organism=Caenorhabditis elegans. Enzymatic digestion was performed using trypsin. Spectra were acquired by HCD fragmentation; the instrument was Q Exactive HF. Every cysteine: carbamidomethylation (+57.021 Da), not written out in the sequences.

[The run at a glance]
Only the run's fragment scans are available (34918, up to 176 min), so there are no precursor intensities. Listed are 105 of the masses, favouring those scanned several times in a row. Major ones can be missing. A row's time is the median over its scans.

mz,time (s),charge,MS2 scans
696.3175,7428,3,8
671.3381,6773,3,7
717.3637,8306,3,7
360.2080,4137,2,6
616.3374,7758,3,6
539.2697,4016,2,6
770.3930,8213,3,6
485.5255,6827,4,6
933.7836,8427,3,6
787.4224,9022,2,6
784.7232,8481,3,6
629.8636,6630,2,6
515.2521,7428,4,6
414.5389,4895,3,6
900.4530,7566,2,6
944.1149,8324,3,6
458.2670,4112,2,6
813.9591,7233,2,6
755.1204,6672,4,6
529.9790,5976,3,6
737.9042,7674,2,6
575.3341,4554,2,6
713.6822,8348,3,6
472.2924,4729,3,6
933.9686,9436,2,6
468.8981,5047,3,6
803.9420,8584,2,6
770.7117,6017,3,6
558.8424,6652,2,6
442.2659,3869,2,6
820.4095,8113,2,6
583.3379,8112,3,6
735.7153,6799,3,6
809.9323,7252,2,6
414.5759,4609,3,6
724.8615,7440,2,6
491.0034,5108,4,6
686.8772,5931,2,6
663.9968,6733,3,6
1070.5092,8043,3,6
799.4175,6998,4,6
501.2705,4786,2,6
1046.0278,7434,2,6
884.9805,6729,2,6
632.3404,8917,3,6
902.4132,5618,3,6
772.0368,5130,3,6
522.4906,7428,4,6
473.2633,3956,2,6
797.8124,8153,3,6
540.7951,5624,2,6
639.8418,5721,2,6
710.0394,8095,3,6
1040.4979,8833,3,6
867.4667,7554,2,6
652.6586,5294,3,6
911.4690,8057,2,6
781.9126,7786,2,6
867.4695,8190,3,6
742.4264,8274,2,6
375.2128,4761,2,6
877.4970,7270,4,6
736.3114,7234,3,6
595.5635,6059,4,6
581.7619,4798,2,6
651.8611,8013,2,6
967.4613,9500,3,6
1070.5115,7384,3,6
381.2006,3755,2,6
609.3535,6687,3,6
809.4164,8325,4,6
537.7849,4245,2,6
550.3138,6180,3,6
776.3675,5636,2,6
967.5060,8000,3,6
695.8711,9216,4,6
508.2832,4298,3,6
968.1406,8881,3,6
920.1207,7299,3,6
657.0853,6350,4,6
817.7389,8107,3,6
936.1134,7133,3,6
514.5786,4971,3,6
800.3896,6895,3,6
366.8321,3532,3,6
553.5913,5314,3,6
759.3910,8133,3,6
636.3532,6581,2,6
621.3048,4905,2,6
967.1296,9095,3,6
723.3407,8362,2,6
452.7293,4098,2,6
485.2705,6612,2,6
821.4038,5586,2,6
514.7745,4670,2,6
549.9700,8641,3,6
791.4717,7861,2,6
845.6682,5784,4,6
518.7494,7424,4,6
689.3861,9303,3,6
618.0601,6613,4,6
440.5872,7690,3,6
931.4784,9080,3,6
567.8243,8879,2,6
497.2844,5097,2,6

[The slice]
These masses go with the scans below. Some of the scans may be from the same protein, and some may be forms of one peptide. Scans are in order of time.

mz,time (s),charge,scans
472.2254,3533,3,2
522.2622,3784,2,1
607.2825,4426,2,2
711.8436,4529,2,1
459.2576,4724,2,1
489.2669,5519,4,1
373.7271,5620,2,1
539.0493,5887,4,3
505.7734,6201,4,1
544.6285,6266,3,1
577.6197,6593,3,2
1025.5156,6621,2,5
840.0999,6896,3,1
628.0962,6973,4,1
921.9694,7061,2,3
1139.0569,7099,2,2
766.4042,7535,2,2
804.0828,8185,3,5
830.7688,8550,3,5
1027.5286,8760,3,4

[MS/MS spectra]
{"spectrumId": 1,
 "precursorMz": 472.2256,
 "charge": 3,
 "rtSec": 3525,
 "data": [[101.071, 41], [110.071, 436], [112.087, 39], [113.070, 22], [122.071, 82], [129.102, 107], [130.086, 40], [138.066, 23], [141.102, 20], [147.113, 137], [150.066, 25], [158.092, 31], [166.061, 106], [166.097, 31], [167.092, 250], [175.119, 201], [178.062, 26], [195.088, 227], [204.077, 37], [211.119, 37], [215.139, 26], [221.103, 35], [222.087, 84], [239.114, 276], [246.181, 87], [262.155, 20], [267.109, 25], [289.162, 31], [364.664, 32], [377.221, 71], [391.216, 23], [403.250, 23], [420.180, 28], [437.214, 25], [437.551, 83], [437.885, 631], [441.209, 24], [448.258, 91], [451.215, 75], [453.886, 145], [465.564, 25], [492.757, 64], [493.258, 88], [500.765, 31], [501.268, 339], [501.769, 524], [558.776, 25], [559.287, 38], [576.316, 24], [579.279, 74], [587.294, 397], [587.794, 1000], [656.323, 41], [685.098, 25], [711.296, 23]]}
Leading candidate: IEHSEDQQAMVK
ID confidence: firm
Alternative assignments: nothing close
From: Kinesin-like protein unc-104 (unc-104, P23678)
Peak identities: 101.071: immonium Q, 110.071: immonium H, 129.102: y(1)-H2O, 130.086: y(1)-NH3, 147.113: y(1), 215.139: a(2), 246.181: y(2), 377.221: y(3), 420.180: b(7)²⁺, 448.258: y(4), 559.287: y(5)-NH3, 576.316: y(5), 711.296: b(6)

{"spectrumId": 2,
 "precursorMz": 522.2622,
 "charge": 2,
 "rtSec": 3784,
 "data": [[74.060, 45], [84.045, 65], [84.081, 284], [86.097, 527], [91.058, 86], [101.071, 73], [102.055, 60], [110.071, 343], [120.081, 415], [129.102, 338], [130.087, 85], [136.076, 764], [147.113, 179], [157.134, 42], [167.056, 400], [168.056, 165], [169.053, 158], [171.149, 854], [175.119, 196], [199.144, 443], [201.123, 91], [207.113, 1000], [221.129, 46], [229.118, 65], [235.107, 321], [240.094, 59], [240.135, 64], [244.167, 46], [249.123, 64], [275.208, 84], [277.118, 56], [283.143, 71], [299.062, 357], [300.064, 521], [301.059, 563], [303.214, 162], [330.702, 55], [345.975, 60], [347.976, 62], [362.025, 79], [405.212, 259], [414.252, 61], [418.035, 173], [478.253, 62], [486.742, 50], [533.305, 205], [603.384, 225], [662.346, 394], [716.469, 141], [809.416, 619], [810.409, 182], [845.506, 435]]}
Leading candidate: AYFETEKR
ID confidence: firm
Alternative assignments: nothing close
From: Tr-type G domain-containing protein (erfa-3, O45622)
Peak identities: 74.060: immonium T, 84.045: immonium E-H2O, 84.081: immonium K-NH3, 102.055: immonium E, 120.081: immonium F, 136.076: immonium Y, 175.119: y(1), 207.113: a(2), 235.107: b(2), 303.214: y(2), 405.212: y(6)²⁺, 486.742: y(7)²⁺, 533.305: y(4), 662.346: y(5), 809.416: y(6)

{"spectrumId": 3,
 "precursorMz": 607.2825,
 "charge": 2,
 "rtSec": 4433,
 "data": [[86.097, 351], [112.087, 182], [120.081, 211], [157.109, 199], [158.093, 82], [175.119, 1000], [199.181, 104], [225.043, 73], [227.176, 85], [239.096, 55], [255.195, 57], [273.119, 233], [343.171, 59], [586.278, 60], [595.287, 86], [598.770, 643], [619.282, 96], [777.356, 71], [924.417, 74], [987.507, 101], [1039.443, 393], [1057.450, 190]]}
Leading candidate: RGEFETGFDR
ID confidence: firm
Alternative assignments: nothing close
From: Tr-type G domain-containing protein (erfa-3, O45622)
Peak identities: 112.087: immonium R-NH3, 120.081: immonium F, 157.109: y(1)-H2O, 158.093: y(1)-NH3, 175.119: y(1), 273.119: y(2)-NH3, 343.171: b(3), 595.287: y(5), 598.770: precursor-NH3²⁺, 619.282: b(5), 777.356: b(7), 924.417: b(8), 1039.443: b(9), 1057.450: y(9)

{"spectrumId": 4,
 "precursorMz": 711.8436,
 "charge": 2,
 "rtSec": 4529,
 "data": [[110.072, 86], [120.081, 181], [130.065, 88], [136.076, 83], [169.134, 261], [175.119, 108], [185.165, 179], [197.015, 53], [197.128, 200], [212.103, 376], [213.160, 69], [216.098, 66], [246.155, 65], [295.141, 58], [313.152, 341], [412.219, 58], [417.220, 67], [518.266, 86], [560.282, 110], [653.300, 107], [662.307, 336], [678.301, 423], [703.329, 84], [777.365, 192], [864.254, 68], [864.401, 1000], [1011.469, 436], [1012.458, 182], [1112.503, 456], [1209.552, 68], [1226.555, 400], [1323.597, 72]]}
Leading candidate: VPNTFSVCTNQR
ID confidence: firm
Alternative assignments: nothing close
From: Kinesin-like protein unc-104 (unc-104, P23678)
Peak identities: 120.081: immonium F, 169.134: a(2), 175.119: y(1), 197.128: b(2), 212.103: int PN, 216.098: int NT, 295.141: int PNT-H2O, 313.152: int PNT, 412.219: b(4), 417.220: y(3), 518.266: y(4), 653.300: y(11)-H2O²⁺, 662.307: y(11)²⁺, 678.301: y(5), 703.329: precursor-NH3²⁺, 777.365: y(6), 864.401: y(7), 1011.469: y(8), 1112.503: y(9), 1226.555: y(10), 1323.597: y(11)

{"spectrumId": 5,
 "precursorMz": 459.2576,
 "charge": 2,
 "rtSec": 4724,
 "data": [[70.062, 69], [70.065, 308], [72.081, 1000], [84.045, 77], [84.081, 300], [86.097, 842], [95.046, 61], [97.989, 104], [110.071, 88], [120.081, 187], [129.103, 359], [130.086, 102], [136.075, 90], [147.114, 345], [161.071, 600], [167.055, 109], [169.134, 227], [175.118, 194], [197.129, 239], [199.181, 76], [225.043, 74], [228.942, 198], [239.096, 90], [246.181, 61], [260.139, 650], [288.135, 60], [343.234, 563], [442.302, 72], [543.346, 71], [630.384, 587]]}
Leading candidate: no confident match

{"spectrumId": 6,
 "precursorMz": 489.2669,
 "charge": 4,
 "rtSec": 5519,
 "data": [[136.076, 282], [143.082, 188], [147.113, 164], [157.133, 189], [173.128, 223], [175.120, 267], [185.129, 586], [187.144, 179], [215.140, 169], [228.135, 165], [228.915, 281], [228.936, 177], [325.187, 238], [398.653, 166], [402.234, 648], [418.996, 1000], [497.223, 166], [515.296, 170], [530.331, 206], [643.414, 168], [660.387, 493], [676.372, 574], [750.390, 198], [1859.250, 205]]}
Leading candidate: LAASIM(+15.99)GGLENTHIKPGTK
ID confidence: good
Alternative assignments: nothing close
From: rRNA 2'-O-methyltransferase fibrillarin (fib-1, Q22053)
Peak identities: 143.082: int AA, 147.113: y(1), 157.133: a(2), 185.129: b(2), 228.135: int GGL, 325.187: b(4)-H2O, 402.234: y(4), 530.331: y(5), 643.414: y(6), 676.372: y(13)²⁺

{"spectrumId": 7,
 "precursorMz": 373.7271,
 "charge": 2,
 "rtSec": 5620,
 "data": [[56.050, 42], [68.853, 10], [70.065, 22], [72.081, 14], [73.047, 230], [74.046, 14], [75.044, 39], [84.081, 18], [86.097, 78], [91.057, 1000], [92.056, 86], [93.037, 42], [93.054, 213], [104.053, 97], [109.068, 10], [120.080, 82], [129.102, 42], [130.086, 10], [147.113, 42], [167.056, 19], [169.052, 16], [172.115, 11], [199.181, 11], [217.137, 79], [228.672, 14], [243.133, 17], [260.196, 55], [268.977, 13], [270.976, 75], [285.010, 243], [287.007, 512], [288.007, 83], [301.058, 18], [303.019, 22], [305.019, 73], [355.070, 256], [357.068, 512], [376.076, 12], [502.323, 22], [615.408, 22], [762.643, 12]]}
Leading candidate: unidentified

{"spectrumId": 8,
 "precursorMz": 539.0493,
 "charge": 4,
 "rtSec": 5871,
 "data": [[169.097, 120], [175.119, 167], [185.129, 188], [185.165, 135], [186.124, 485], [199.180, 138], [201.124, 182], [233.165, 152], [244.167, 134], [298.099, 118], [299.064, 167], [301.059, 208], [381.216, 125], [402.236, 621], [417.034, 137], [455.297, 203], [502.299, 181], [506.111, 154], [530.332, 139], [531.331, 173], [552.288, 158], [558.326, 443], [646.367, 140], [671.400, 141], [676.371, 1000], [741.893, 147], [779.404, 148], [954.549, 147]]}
Against scan 6, this peptide measures about 199.13 Da heavier. The peaks in common include that scan's y(4), y(5) and y(13)²⁺.
Leading candidate: SKLAASIMGGLENTHIKPGTK
ID confidence: good
Alternative assignments: nothing close
From: rRNA 2'-O-methyltransferase fibrillarin (fib-1, Q22053)
Peak identities: 402.236: y(4), 530.332: y(5), 558.326: b(6), 676.371: y(13)²⁺, 741.893: y(14)²⁺

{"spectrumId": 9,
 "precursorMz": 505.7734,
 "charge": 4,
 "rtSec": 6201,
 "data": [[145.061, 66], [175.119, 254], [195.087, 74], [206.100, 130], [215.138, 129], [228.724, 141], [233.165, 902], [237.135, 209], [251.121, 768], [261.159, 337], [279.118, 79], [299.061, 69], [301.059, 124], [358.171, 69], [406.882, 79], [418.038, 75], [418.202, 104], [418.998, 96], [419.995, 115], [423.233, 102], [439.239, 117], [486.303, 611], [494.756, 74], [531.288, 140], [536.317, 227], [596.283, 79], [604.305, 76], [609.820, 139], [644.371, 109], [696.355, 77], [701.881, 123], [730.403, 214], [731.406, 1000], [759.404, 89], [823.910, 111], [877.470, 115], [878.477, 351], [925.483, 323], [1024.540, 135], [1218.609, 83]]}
Leading candidate: IFIEDAIGHVSNTHPTIR
ID confidence: good
Alternative assignments: nothing close
From: Probable vesicular glutamate transporter eat-4 (eat-4, P34644)
Peak identities: 175.119: y(1), 233.165: a(2), 261.159: b(2), 406.882: y(11)³⁺, 486.303: y(4), 609.820: y(11)²⁺, 701.881: y(13)²⁺, 823.910: y(15)²⁺, 925.483: y(8)
Probable second peptide in the scan: GSSVHQFADSQFGHIFTR, charge 4, m/z 506.00; its peaks: 145.061: b(2), 423.233: y(3), 536.317: y(4), 730.403: y(6), 877.470: y(7)

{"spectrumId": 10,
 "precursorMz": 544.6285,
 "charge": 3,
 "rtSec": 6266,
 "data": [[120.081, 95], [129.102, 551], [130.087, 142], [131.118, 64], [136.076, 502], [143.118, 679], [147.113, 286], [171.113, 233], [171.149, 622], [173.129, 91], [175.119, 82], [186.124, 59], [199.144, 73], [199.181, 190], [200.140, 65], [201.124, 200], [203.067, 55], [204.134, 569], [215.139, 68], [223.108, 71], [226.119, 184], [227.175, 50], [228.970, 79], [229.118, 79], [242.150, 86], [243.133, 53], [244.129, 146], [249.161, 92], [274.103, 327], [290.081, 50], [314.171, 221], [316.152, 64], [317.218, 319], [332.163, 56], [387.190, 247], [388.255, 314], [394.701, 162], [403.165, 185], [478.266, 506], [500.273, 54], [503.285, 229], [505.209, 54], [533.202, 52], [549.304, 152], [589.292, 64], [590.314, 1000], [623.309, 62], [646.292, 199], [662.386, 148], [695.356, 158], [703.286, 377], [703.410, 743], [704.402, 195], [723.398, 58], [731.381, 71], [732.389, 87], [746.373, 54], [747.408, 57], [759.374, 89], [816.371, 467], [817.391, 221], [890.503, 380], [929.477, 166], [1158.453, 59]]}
Leading candidate: AVDKCELLLSDALGK
ID confidence: firm
Alternative assignments: nothing close
From: Succinate-semialdehyde dehydrogenase, mitochondrial (alh-7, O02266)
Peak identities: 129.102: y(1)-H2O, 130.087: y(1)-NH3, 143.118: a(2), 147.113: y(1), 171.113: b(2), 186.124: y(2)-H2O, 204.134: y(2), 242.150: int ALG, 274.103: int SDA, 316.152: int LSD, 317.218: y(3), 387.190: int LSDA, 388.255: y(4), 403.165: int CEL, 503.285: y(5), 533.202: int DKCE, 590.314: y(6), 731.381: y(13)²⁺, 929.477: b(8)
Probable second peptide in the scan: VVDLLAPYAK, charge 2, m/z 544.82; its peaks: 199.144: b(2), 314.171: b(3), 478.266: y(4), 549.304: y(5), 662.386: y(6), 890.503: y(8)

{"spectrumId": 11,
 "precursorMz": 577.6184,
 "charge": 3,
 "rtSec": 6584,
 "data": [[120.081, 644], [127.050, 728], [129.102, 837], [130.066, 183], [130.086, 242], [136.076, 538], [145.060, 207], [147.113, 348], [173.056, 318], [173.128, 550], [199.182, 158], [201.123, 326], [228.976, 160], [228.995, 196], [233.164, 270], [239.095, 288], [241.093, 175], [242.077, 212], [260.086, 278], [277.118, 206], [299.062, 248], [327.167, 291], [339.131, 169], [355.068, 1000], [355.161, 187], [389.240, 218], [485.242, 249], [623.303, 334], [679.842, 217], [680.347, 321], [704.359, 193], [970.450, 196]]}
Leading candidate: GDSLIFEHQWELEK
ID confidence: firm
Alternative assignments: nothing close
From: Kinesin-like protein unc-104 (unc-104, P23678)
Peak identities: 120.081: immonium F, 129.102: y(1)-H2O, 130.066: y(2)-NH3²⁺, 130.086: y(1)-NH3, 145.060: a(2), 147.113: y(1), 173.056: b(2), 242.077: b(3)-H2O, 260.086: b(3), 355.161: b(4)-H2O, 389.240: y(3), 485.242: y(7)²⁺, 623.303: y(9)²⁺, 679.842: y(10)²⁺, 680.347: y(10)²⁺ iso1, 704.359: y(5)

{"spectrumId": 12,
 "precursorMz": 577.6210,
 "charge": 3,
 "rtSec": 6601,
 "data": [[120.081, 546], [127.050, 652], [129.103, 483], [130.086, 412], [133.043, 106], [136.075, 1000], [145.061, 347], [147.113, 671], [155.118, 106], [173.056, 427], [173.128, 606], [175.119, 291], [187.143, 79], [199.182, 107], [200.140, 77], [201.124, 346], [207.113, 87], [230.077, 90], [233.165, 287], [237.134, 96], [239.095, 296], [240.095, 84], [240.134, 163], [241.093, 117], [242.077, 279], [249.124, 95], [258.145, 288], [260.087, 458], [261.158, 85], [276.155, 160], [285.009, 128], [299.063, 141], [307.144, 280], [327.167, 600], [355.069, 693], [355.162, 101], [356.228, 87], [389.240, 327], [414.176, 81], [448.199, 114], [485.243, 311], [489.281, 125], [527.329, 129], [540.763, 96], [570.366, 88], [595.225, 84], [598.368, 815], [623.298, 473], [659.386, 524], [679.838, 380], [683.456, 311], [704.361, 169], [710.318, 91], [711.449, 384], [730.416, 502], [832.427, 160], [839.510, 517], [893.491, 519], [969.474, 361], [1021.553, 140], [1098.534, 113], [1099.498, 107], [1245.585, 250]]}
The same precursor as scan 11 and at about the same time. Shared peaks include that scan's b(2), b(3), y(1), y(3), y(5), y(7)²⁺, y(9)²⁺ and y(10)²⁺.
Leading candidate: GDSLIFEHQWELEK
ID confidence: good
Alternative assignments: nothing close
From: Kinesin-like protein unc-104 (unc-104, P23678)
Peak identities: 120.081: immonium F, 129.103: y(1)-H2O, 130.086: y(1)-NH3, 145.061: a(2), 147.113: y(1), 173.056: b(2), 242.077: b(3)-H2O, 258.145: y(2)-H2O, 260.087: b(3), 276.155: y(2), 355.162: b(4)-H2O, 389.240: y(3), 414.176: int FEH, 485.243: y(7)²⁺, 540.763: y(8)-H2O²⁺, 623.298: y(9)²⁺, 679.838: y(10)²⁺, 704.361: y(5), 832.427: y(6), 969.474: y(7), 1245.585: y(9)

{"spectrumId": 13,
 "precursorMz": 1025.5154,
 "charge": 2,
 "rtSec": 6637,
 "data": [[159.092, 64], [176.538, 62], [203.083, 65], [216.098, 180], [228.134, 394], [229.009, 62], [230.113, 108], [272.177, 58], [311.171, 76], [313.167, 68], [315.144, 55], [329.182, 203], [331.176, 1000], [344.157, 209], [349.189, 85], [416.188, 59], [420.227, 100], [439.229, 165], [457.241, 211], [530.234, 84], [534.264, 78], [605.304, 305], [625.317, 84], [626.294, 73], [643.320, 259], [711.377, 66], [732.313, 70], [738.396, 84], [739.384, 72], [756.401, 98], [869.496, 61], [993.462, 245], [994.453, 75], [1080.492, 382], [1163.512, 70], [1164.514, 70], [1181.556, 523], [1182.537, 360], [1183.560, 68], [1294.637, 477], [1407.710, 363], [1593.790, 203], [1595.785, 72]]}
Leading candidate: no confident match

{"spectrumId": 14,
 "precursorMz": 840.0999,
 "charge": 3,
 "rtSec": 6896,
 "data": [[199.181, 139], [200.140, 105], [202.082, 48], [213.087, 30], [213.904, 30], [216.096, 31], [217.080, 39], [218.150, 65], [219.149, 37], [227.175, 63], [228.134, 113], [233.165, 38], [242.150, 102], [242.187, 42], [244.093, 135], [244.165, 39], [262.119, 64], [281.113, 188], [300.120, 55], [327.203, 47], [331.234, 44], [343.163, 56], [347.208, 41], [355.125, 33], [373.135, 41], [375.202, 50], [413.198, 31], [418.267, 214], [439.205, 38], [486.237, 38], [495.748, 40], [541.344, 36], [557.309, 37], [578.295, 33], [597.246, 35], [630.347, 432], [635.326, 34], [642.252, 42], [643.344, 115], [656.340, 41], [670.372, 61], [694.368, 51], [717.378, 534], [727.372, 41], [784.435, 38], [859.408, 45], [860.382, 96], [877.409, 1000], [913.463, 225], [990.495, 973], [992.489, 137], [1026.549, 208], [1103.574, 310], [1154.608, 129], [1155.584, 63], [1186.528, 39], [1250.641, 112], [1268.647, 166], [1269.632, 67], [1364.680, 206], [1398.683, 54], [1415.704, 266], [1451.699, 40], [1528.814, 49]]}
Leading candidate: LKGIEENELQGGFIICSPDSLAK
ID confidence: firm
Alternative assignments: nothing close
From: Tr-type G domain-containing protein (erfa-3, O45622)
Peak identities: 199.181: int II-CO, 200.140: y(2)-H2O, 213.087: int PD, 216.096: int EN-CO, 218.150: y(2), 227.175: int II, 242.150: int LQ, 242.187: b(2), 244.093: int EN, 262.119: int GGF, 300.120: int SPD, 331.234: y(3), 355.125: int EEN-H2O, 373.135: int EEN, 375.202: int GGFI, 418.267: y(4), 439.205: y(8)²⁺, 495.748: y(9)²⁺, 541.344: b(5), 630.347: y(6), 670.372: b(6), 717.378: y(7), 859.408: y(8)-H2O, 860.382: y(8)-NH3, 877.409: y(8), 913.463: b(8), 990.495: y(9), 1026.549: b(9), 1103.574: y(10), 1154.608: b(10), 1250.641: y(11), 1268.647: b(12), 1364.680: y(13), 1398.683: b(13)-NH3, 1415.704: b(13), 1528.814: b(14)

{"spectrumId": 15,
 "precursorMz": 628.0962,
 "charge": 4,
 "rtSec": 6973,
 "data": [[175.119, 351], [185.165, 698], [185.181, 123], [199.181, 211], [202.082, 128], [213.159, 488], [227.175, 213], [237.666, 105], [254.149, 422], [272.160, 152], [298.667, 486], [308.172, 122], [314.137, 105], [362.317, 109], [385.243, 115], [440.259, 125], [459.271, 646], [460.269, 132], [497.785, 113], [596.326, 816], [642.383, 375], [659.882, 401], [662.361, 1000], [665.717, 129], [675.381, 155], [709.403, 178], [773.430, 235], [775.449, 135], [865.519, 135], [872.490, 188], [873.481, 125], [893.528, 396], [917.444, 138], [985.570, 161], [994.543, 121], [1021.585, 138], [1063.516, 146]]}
Leading candidate: (-17.03)-QTTSNLGHLQKPSIQALIHGLNR
ID confidence: good
Alternative assignments: nothing close
From: 26S proteasome non-ATPase regulatory subunit 14 (rpn-11, O76577)
Peak identities: 175.119: y(1), 199.181: int LI-CO, 202.082: int SN, 227.175: int LI, 298.667: y(5)²⁺, 308.172: int LGH, 314.137: b(3), 440.259: y(12)³⁺, 459.271: y(4), 596.326: y(5), 659.882: y(12)²⁺, 665.717: y(18)³⁺, 709.403: y(6), 893.528: y(8), 917.444: b(9)-H2O, 1021.585: y(9), 1063.516: b(10)

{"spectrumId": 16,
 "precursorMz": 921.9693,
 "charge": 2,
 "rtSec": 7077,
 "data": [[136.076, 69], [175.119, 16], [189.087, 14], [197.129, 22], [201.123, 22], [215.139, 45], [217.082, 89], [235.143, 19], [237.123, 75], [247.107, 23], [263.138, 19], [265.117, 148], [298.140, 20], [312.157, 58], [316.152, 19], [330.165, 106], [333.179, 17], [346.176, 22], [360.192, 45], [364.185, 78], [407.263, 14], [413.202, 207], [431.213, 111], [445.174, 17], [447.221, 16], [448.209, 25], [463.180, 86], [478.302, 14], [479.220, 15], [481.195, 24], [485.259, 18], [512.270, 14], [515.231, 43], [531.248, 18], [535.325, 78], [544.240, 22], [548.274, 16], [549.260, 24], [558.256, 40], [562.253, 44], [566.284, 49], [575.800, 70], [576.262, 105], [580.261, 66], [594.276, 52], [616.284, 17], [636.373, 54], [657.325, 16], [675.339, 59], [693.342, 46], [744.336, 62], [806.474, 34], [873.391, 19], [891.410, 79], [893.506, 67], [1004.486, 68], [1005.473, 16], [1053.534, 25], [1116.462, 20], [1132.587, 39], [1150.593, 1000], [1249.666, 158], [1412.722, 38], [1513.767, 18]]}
Leading candidate: TDITYVPCSGLTGAFIK
ID confidence: firm
Alternative assignments: nothing close
From: Tr-type G domain-containing protein (erfa-3, O45622)
Peak identities: 136.076: immonium Y, 189.087: a(2), 197.129: int VP, 215.139: int IT, 217.082: b(2), 235.143: int YV-CO, 237.123: int TY-CO, 247.107: int TY-H2O, 263.138: int YV, 265.117: int TY, 312.157: b(3)-H2O, 330.165: b(3), 346.176: int TYV-H2O, 360.192: int YVP, 364.185: int TYV, 407.263: y(3), 413.202: b(4)-H2O, 431.213: b(4), 478.302: y(4), 515.231: int PCSGL, 535.325: y(5), 566.284: a(5), 575.800: y(11)²⁺, 576.262: b(5)-H2O, 594.276: b(5), 636.373: y(6), 675.339: b(6)-H2O, 693.342: b(6), 806.474: y(8), 893.506: y(9), 1053.534: y(10), 1132.587: y(11)-H2O, 1150.593: y(11), 1249.666: y(12), 1412.722: y(13), 1513.767: y(14)

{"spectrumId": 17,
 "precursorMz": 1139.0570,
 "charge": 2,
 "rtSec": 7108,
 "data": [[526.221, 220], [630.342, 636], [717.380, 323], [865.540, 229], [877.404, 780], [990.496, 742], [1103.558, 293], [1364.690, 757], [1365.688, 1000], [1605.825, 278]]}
Relative to scan 14, the neutral mass is about 241.18 Da lighter. Recurring here: scan 14's y(6), y(7), y(8), y(9), y(10) and y(13).
Leading candidate: GIEENELQGGFIICSPDSLAK
ID confidence: good
Alternative assignments: nothing close
From: Tr-type G domain-containing protein (erfa-3, O45622)
Peak identities: 526.221: b(5)-NH3, 630.342: y(6), 717.380: y(7), 877.404: y(8), 990.496: y(9), 1103.558: y(10), 1364.690: y(13), 1365.688: y(13) iso1, 1605.825: y(15)

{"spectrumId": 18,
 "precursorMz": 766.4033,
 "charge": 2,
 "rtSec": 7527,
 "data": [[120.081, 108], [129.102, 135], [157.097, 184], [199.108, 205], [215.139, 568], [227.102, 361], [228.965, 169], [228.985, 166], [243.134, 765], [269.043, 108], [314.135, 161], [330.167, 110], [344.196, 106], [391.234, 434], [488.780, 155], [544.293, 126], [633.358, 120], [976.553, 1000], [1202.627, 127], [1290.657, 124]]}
Leading candidate: LESPEPFVLEPFK
ID confidence: good
Alternative assignments: nothing close
From: Tr-type G domain-containing protein (erfa-3, O45622)
Peak identities: 120.081: immonium F, 129.102: y(1)-H2O, 199.108: int PE-CO, 215.139: a(2), 227.102: int PE, 243.134: b(2), 314.135: int ESP, 330.167: b(3), 344.196: int PFV, 391.234: y(3), 488.780: y(8)²⁺, 544.293: y(9)-H2O²⁺, 633.358: y(5), 976.553: y(8), 1202.627: y(10)

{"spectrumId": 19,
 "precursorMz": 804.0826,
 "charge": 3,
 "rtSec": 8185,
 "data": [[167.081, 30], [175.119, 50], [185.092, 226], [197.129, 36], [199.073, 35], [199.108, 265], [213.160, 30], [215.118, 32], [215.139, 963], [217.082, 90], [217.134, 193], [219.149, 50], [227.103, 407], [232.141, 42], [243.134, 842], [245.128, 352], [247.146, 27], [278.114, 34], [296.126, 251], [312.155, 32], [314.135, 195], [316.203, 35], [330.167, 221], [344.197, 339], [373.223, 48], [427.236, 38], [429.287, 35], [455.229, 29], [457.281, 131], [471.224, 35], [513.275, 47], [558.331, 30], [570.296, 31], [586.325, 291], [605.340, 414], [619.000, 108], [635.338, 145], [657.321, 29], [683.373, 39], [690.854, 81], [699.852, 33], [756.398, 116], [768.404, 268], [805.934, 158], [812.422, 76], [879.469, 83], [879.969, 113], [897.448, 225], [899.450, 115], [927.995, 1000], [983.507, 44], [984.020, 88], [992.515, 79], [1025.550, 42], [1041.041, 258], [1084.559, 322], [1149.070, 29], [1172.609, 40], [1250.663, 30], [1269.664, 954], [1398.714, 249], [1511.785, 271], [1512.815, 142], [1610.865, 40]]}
Compared with scan 18, this peptide measures about 878.43 Da heavier. The peaks in common include that scan's b(2) and b(3). Shifted by that mass, divided by the ion's charge: that scan's y(3) to 1269.664 (y(10) here), y(5) to 1511.785 (y(12) here), y(8)²⁺ to 927.995 (y(15)²⁺ here).
Leading candidate: LESPEPFVLEPFKEYPYLGR
ID confidence: firm
Alternative assignments: nothing close
From: Tr-type G domain-containing protein (erfa-3, O45622)
Peak identities: 167.081: int SP-H2O, 175.119: y(1), 185.092: int SP, 199.073: int ES-H2O, 199.108: int PE-CO, 213.160: int VL, 215.139: a(2), 217.082: int ES, 217.134: int PF-CO, 219.149: int FV-CO, 227.103: int PE, 232.141: y(2), 243.134: b(2), 245.128: int PF, 247.146: int FV, 296.126: int ESP-H2O, 312.155: b(3)-H2O, 314.135: int ESP, 330.167: b(3), 344.197: int PFV, 373.223: int PFK, 457.281: int PFVL, 471.224: int PEPF, 513.275: y(8)²⁺, 570.296: int PEPFV, 586.325: int PFVLE, 605.340: y(5), 635.338: y(10)²⁺, 683.373: int PEPFVL, 690.854: y(11)-H2O²⁺, 699.852: y(11)²⁺, 756.398: y(12)²⁺, 768.404: y(6), 805.934: y(13)²⁺, 879.469: y(14)²⁺, 879.969: y(14)²⁺ iso1, 897.448: y(7), 899.450: b(8), 927.995: y(15)²⁺, 983.507: y(16)-H2O²⁺, 992.515: y(16)²⁺, 1025.550: y(8), 1041.041: y(17)²⁺, 1084.559: y(18)²⁺, 1149.070: y(19)²⁺, 1172.609: y(9), 1269.664: y(10), 1398.714: y(11), 1511.785: y(12), 1610.865: y(13)

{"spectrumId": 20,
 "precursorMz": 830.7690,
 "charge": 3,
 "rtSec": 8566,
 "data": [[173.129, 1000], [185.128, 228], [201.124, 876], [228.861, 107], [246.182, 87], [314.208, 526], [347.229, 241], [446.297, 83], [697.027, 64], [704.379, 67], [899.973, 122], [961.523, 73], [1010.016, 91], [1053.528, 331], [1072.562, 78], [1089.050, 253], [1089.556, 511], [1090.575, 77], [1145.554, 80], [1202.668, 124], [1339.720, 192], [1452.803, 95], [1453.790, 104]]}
Leading candidate: SIIASGYSCVLHIQSAVEEVTVK
ID confidence: firm
Alternative assignments: nothing close
From: Tr-type G domain-containing protein (erfa-3, O45622)
Peak identities: 173.129: a(2), 185.128: int IA, 201.124: b(2), 246.182: y(2), 314.208: b(3), 347.229: y(3), 446.297: y(4), 704.379: y(6), 899.973: y(16)²⁺, 961.523: y(9), 1010.016: y(18)²⁺, 1053.528: y(19)²⁺, 1072.562: y(10)-NH3, 1089.050: y(20)²⁺, 1089.556: y(20)²⁺ iso1, 1202.668: y(11), 1339.720: y(12), 1452.803: y(13)

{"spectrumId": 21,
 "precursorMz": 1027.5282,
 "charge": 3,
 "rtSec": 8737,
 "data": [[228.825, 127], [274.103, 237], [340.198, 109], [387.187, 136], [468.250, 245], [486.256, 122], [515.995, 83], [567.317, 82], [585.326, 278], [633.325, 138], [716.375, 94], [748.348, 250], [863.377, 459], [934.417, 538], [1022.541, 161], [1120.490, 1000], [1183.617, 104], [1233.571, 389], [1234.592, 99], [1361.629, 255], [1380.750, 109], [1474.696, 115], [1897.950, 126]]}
Leading candidate: GDTLVVMPNKQPVQVLQIWADDVETER
ID confidence: firm
Alternative assignments: nothing close
From: Tr-type G domain-containing protein (erfa-3, O45622)
Peak identities: 274.103: b(3), 340.198: int PNK, 387.187: b(4), 468.250: b(5)-H2O, 486.256: b(5), 567.317: b(6)-H2O, 585.326: b(6), 633.325: y(5), 716.375: b(7), 748.348: y(6), 863.377: y(7), 934.417: y(8), 1120.490: y(9), 1183.617: b(11), 1233.571: y(10), 1361.629: y(11), 1474.696: y(12), 1897.950: y(16)

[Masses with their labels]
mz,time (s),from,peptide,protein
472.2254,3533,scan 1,IEHSEDQQAMVK,unc-104
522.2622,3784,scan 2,AYFETEKR,erfa-3
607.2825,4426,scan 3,RGEFETGFDR,erfa-3
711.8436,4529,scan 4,VPNTFSVCTNQR,unc-104
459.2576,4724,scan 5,unlabelled,-
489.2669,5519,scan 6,LAASIM(+15.99)GGLENTHIKPGTK,fib-1
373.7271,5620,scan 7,unlabelled,-
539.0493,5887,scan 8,SKLAASIMGGLENTHIKPGTK,fib-1
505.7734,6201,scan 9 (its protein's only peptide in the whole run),IFIEDAIGHVSNTHPTIR,eat-4 (rests on one peptide)
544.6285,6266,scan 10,AVDKCELLLSDALGK,alh-7
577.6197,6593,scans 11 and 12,GDSLIFEHQWELEK,unc-104
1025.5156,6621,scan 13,unlabelled,-
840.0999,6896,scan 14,LKGIEENELQGGFIICSPDSLAK,erfa-3
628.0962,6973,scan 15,(-17.03)-QTTSNLGHLQKPSIQALIHGLNR,rpn-11
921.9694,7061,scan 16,TDITYVPCSGLTGAFIK,erfa-3
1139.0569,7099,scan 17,GIEENELQGGFIICSPDSLAK,erfa-3
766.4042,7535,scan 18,LESPEPFVLEPFK,erfa-3
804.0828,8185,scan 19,LESPEPFVLEPFKEYPYLGR,erfa-3
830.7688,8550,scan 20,SIIASGYSCVLHIQSAVEEVTVK,erfa-3
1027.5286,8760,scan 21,GDTLVVMPNKQPVQVLQIWADDVETER,erfa-3

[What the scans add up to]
- Scans 1, 4, 11 and 12: 3 peptides of Kinesin-like protein unc-104 (unc-104, P23678). These scans cover residues 1286-1299 and 1511-1534 of its 1584 residues.
- Scans 2, 3, 14, 16, 17, 18, 19, 20 and 21: 9 peptides of Tr-type G domain-containing protein (erfa-3, O45622). These scans cover residues 180-187, 222-231, 289-305, 367-393, 404-426, 442-464 and 493-512 of its 532 residues.
- Scans 6 and 8: 2 peptides of rRNA 2'-O-methyltransferase fibrillarin (fib-1, Q22053). These scans cover residues 173-193 of its 352 residues.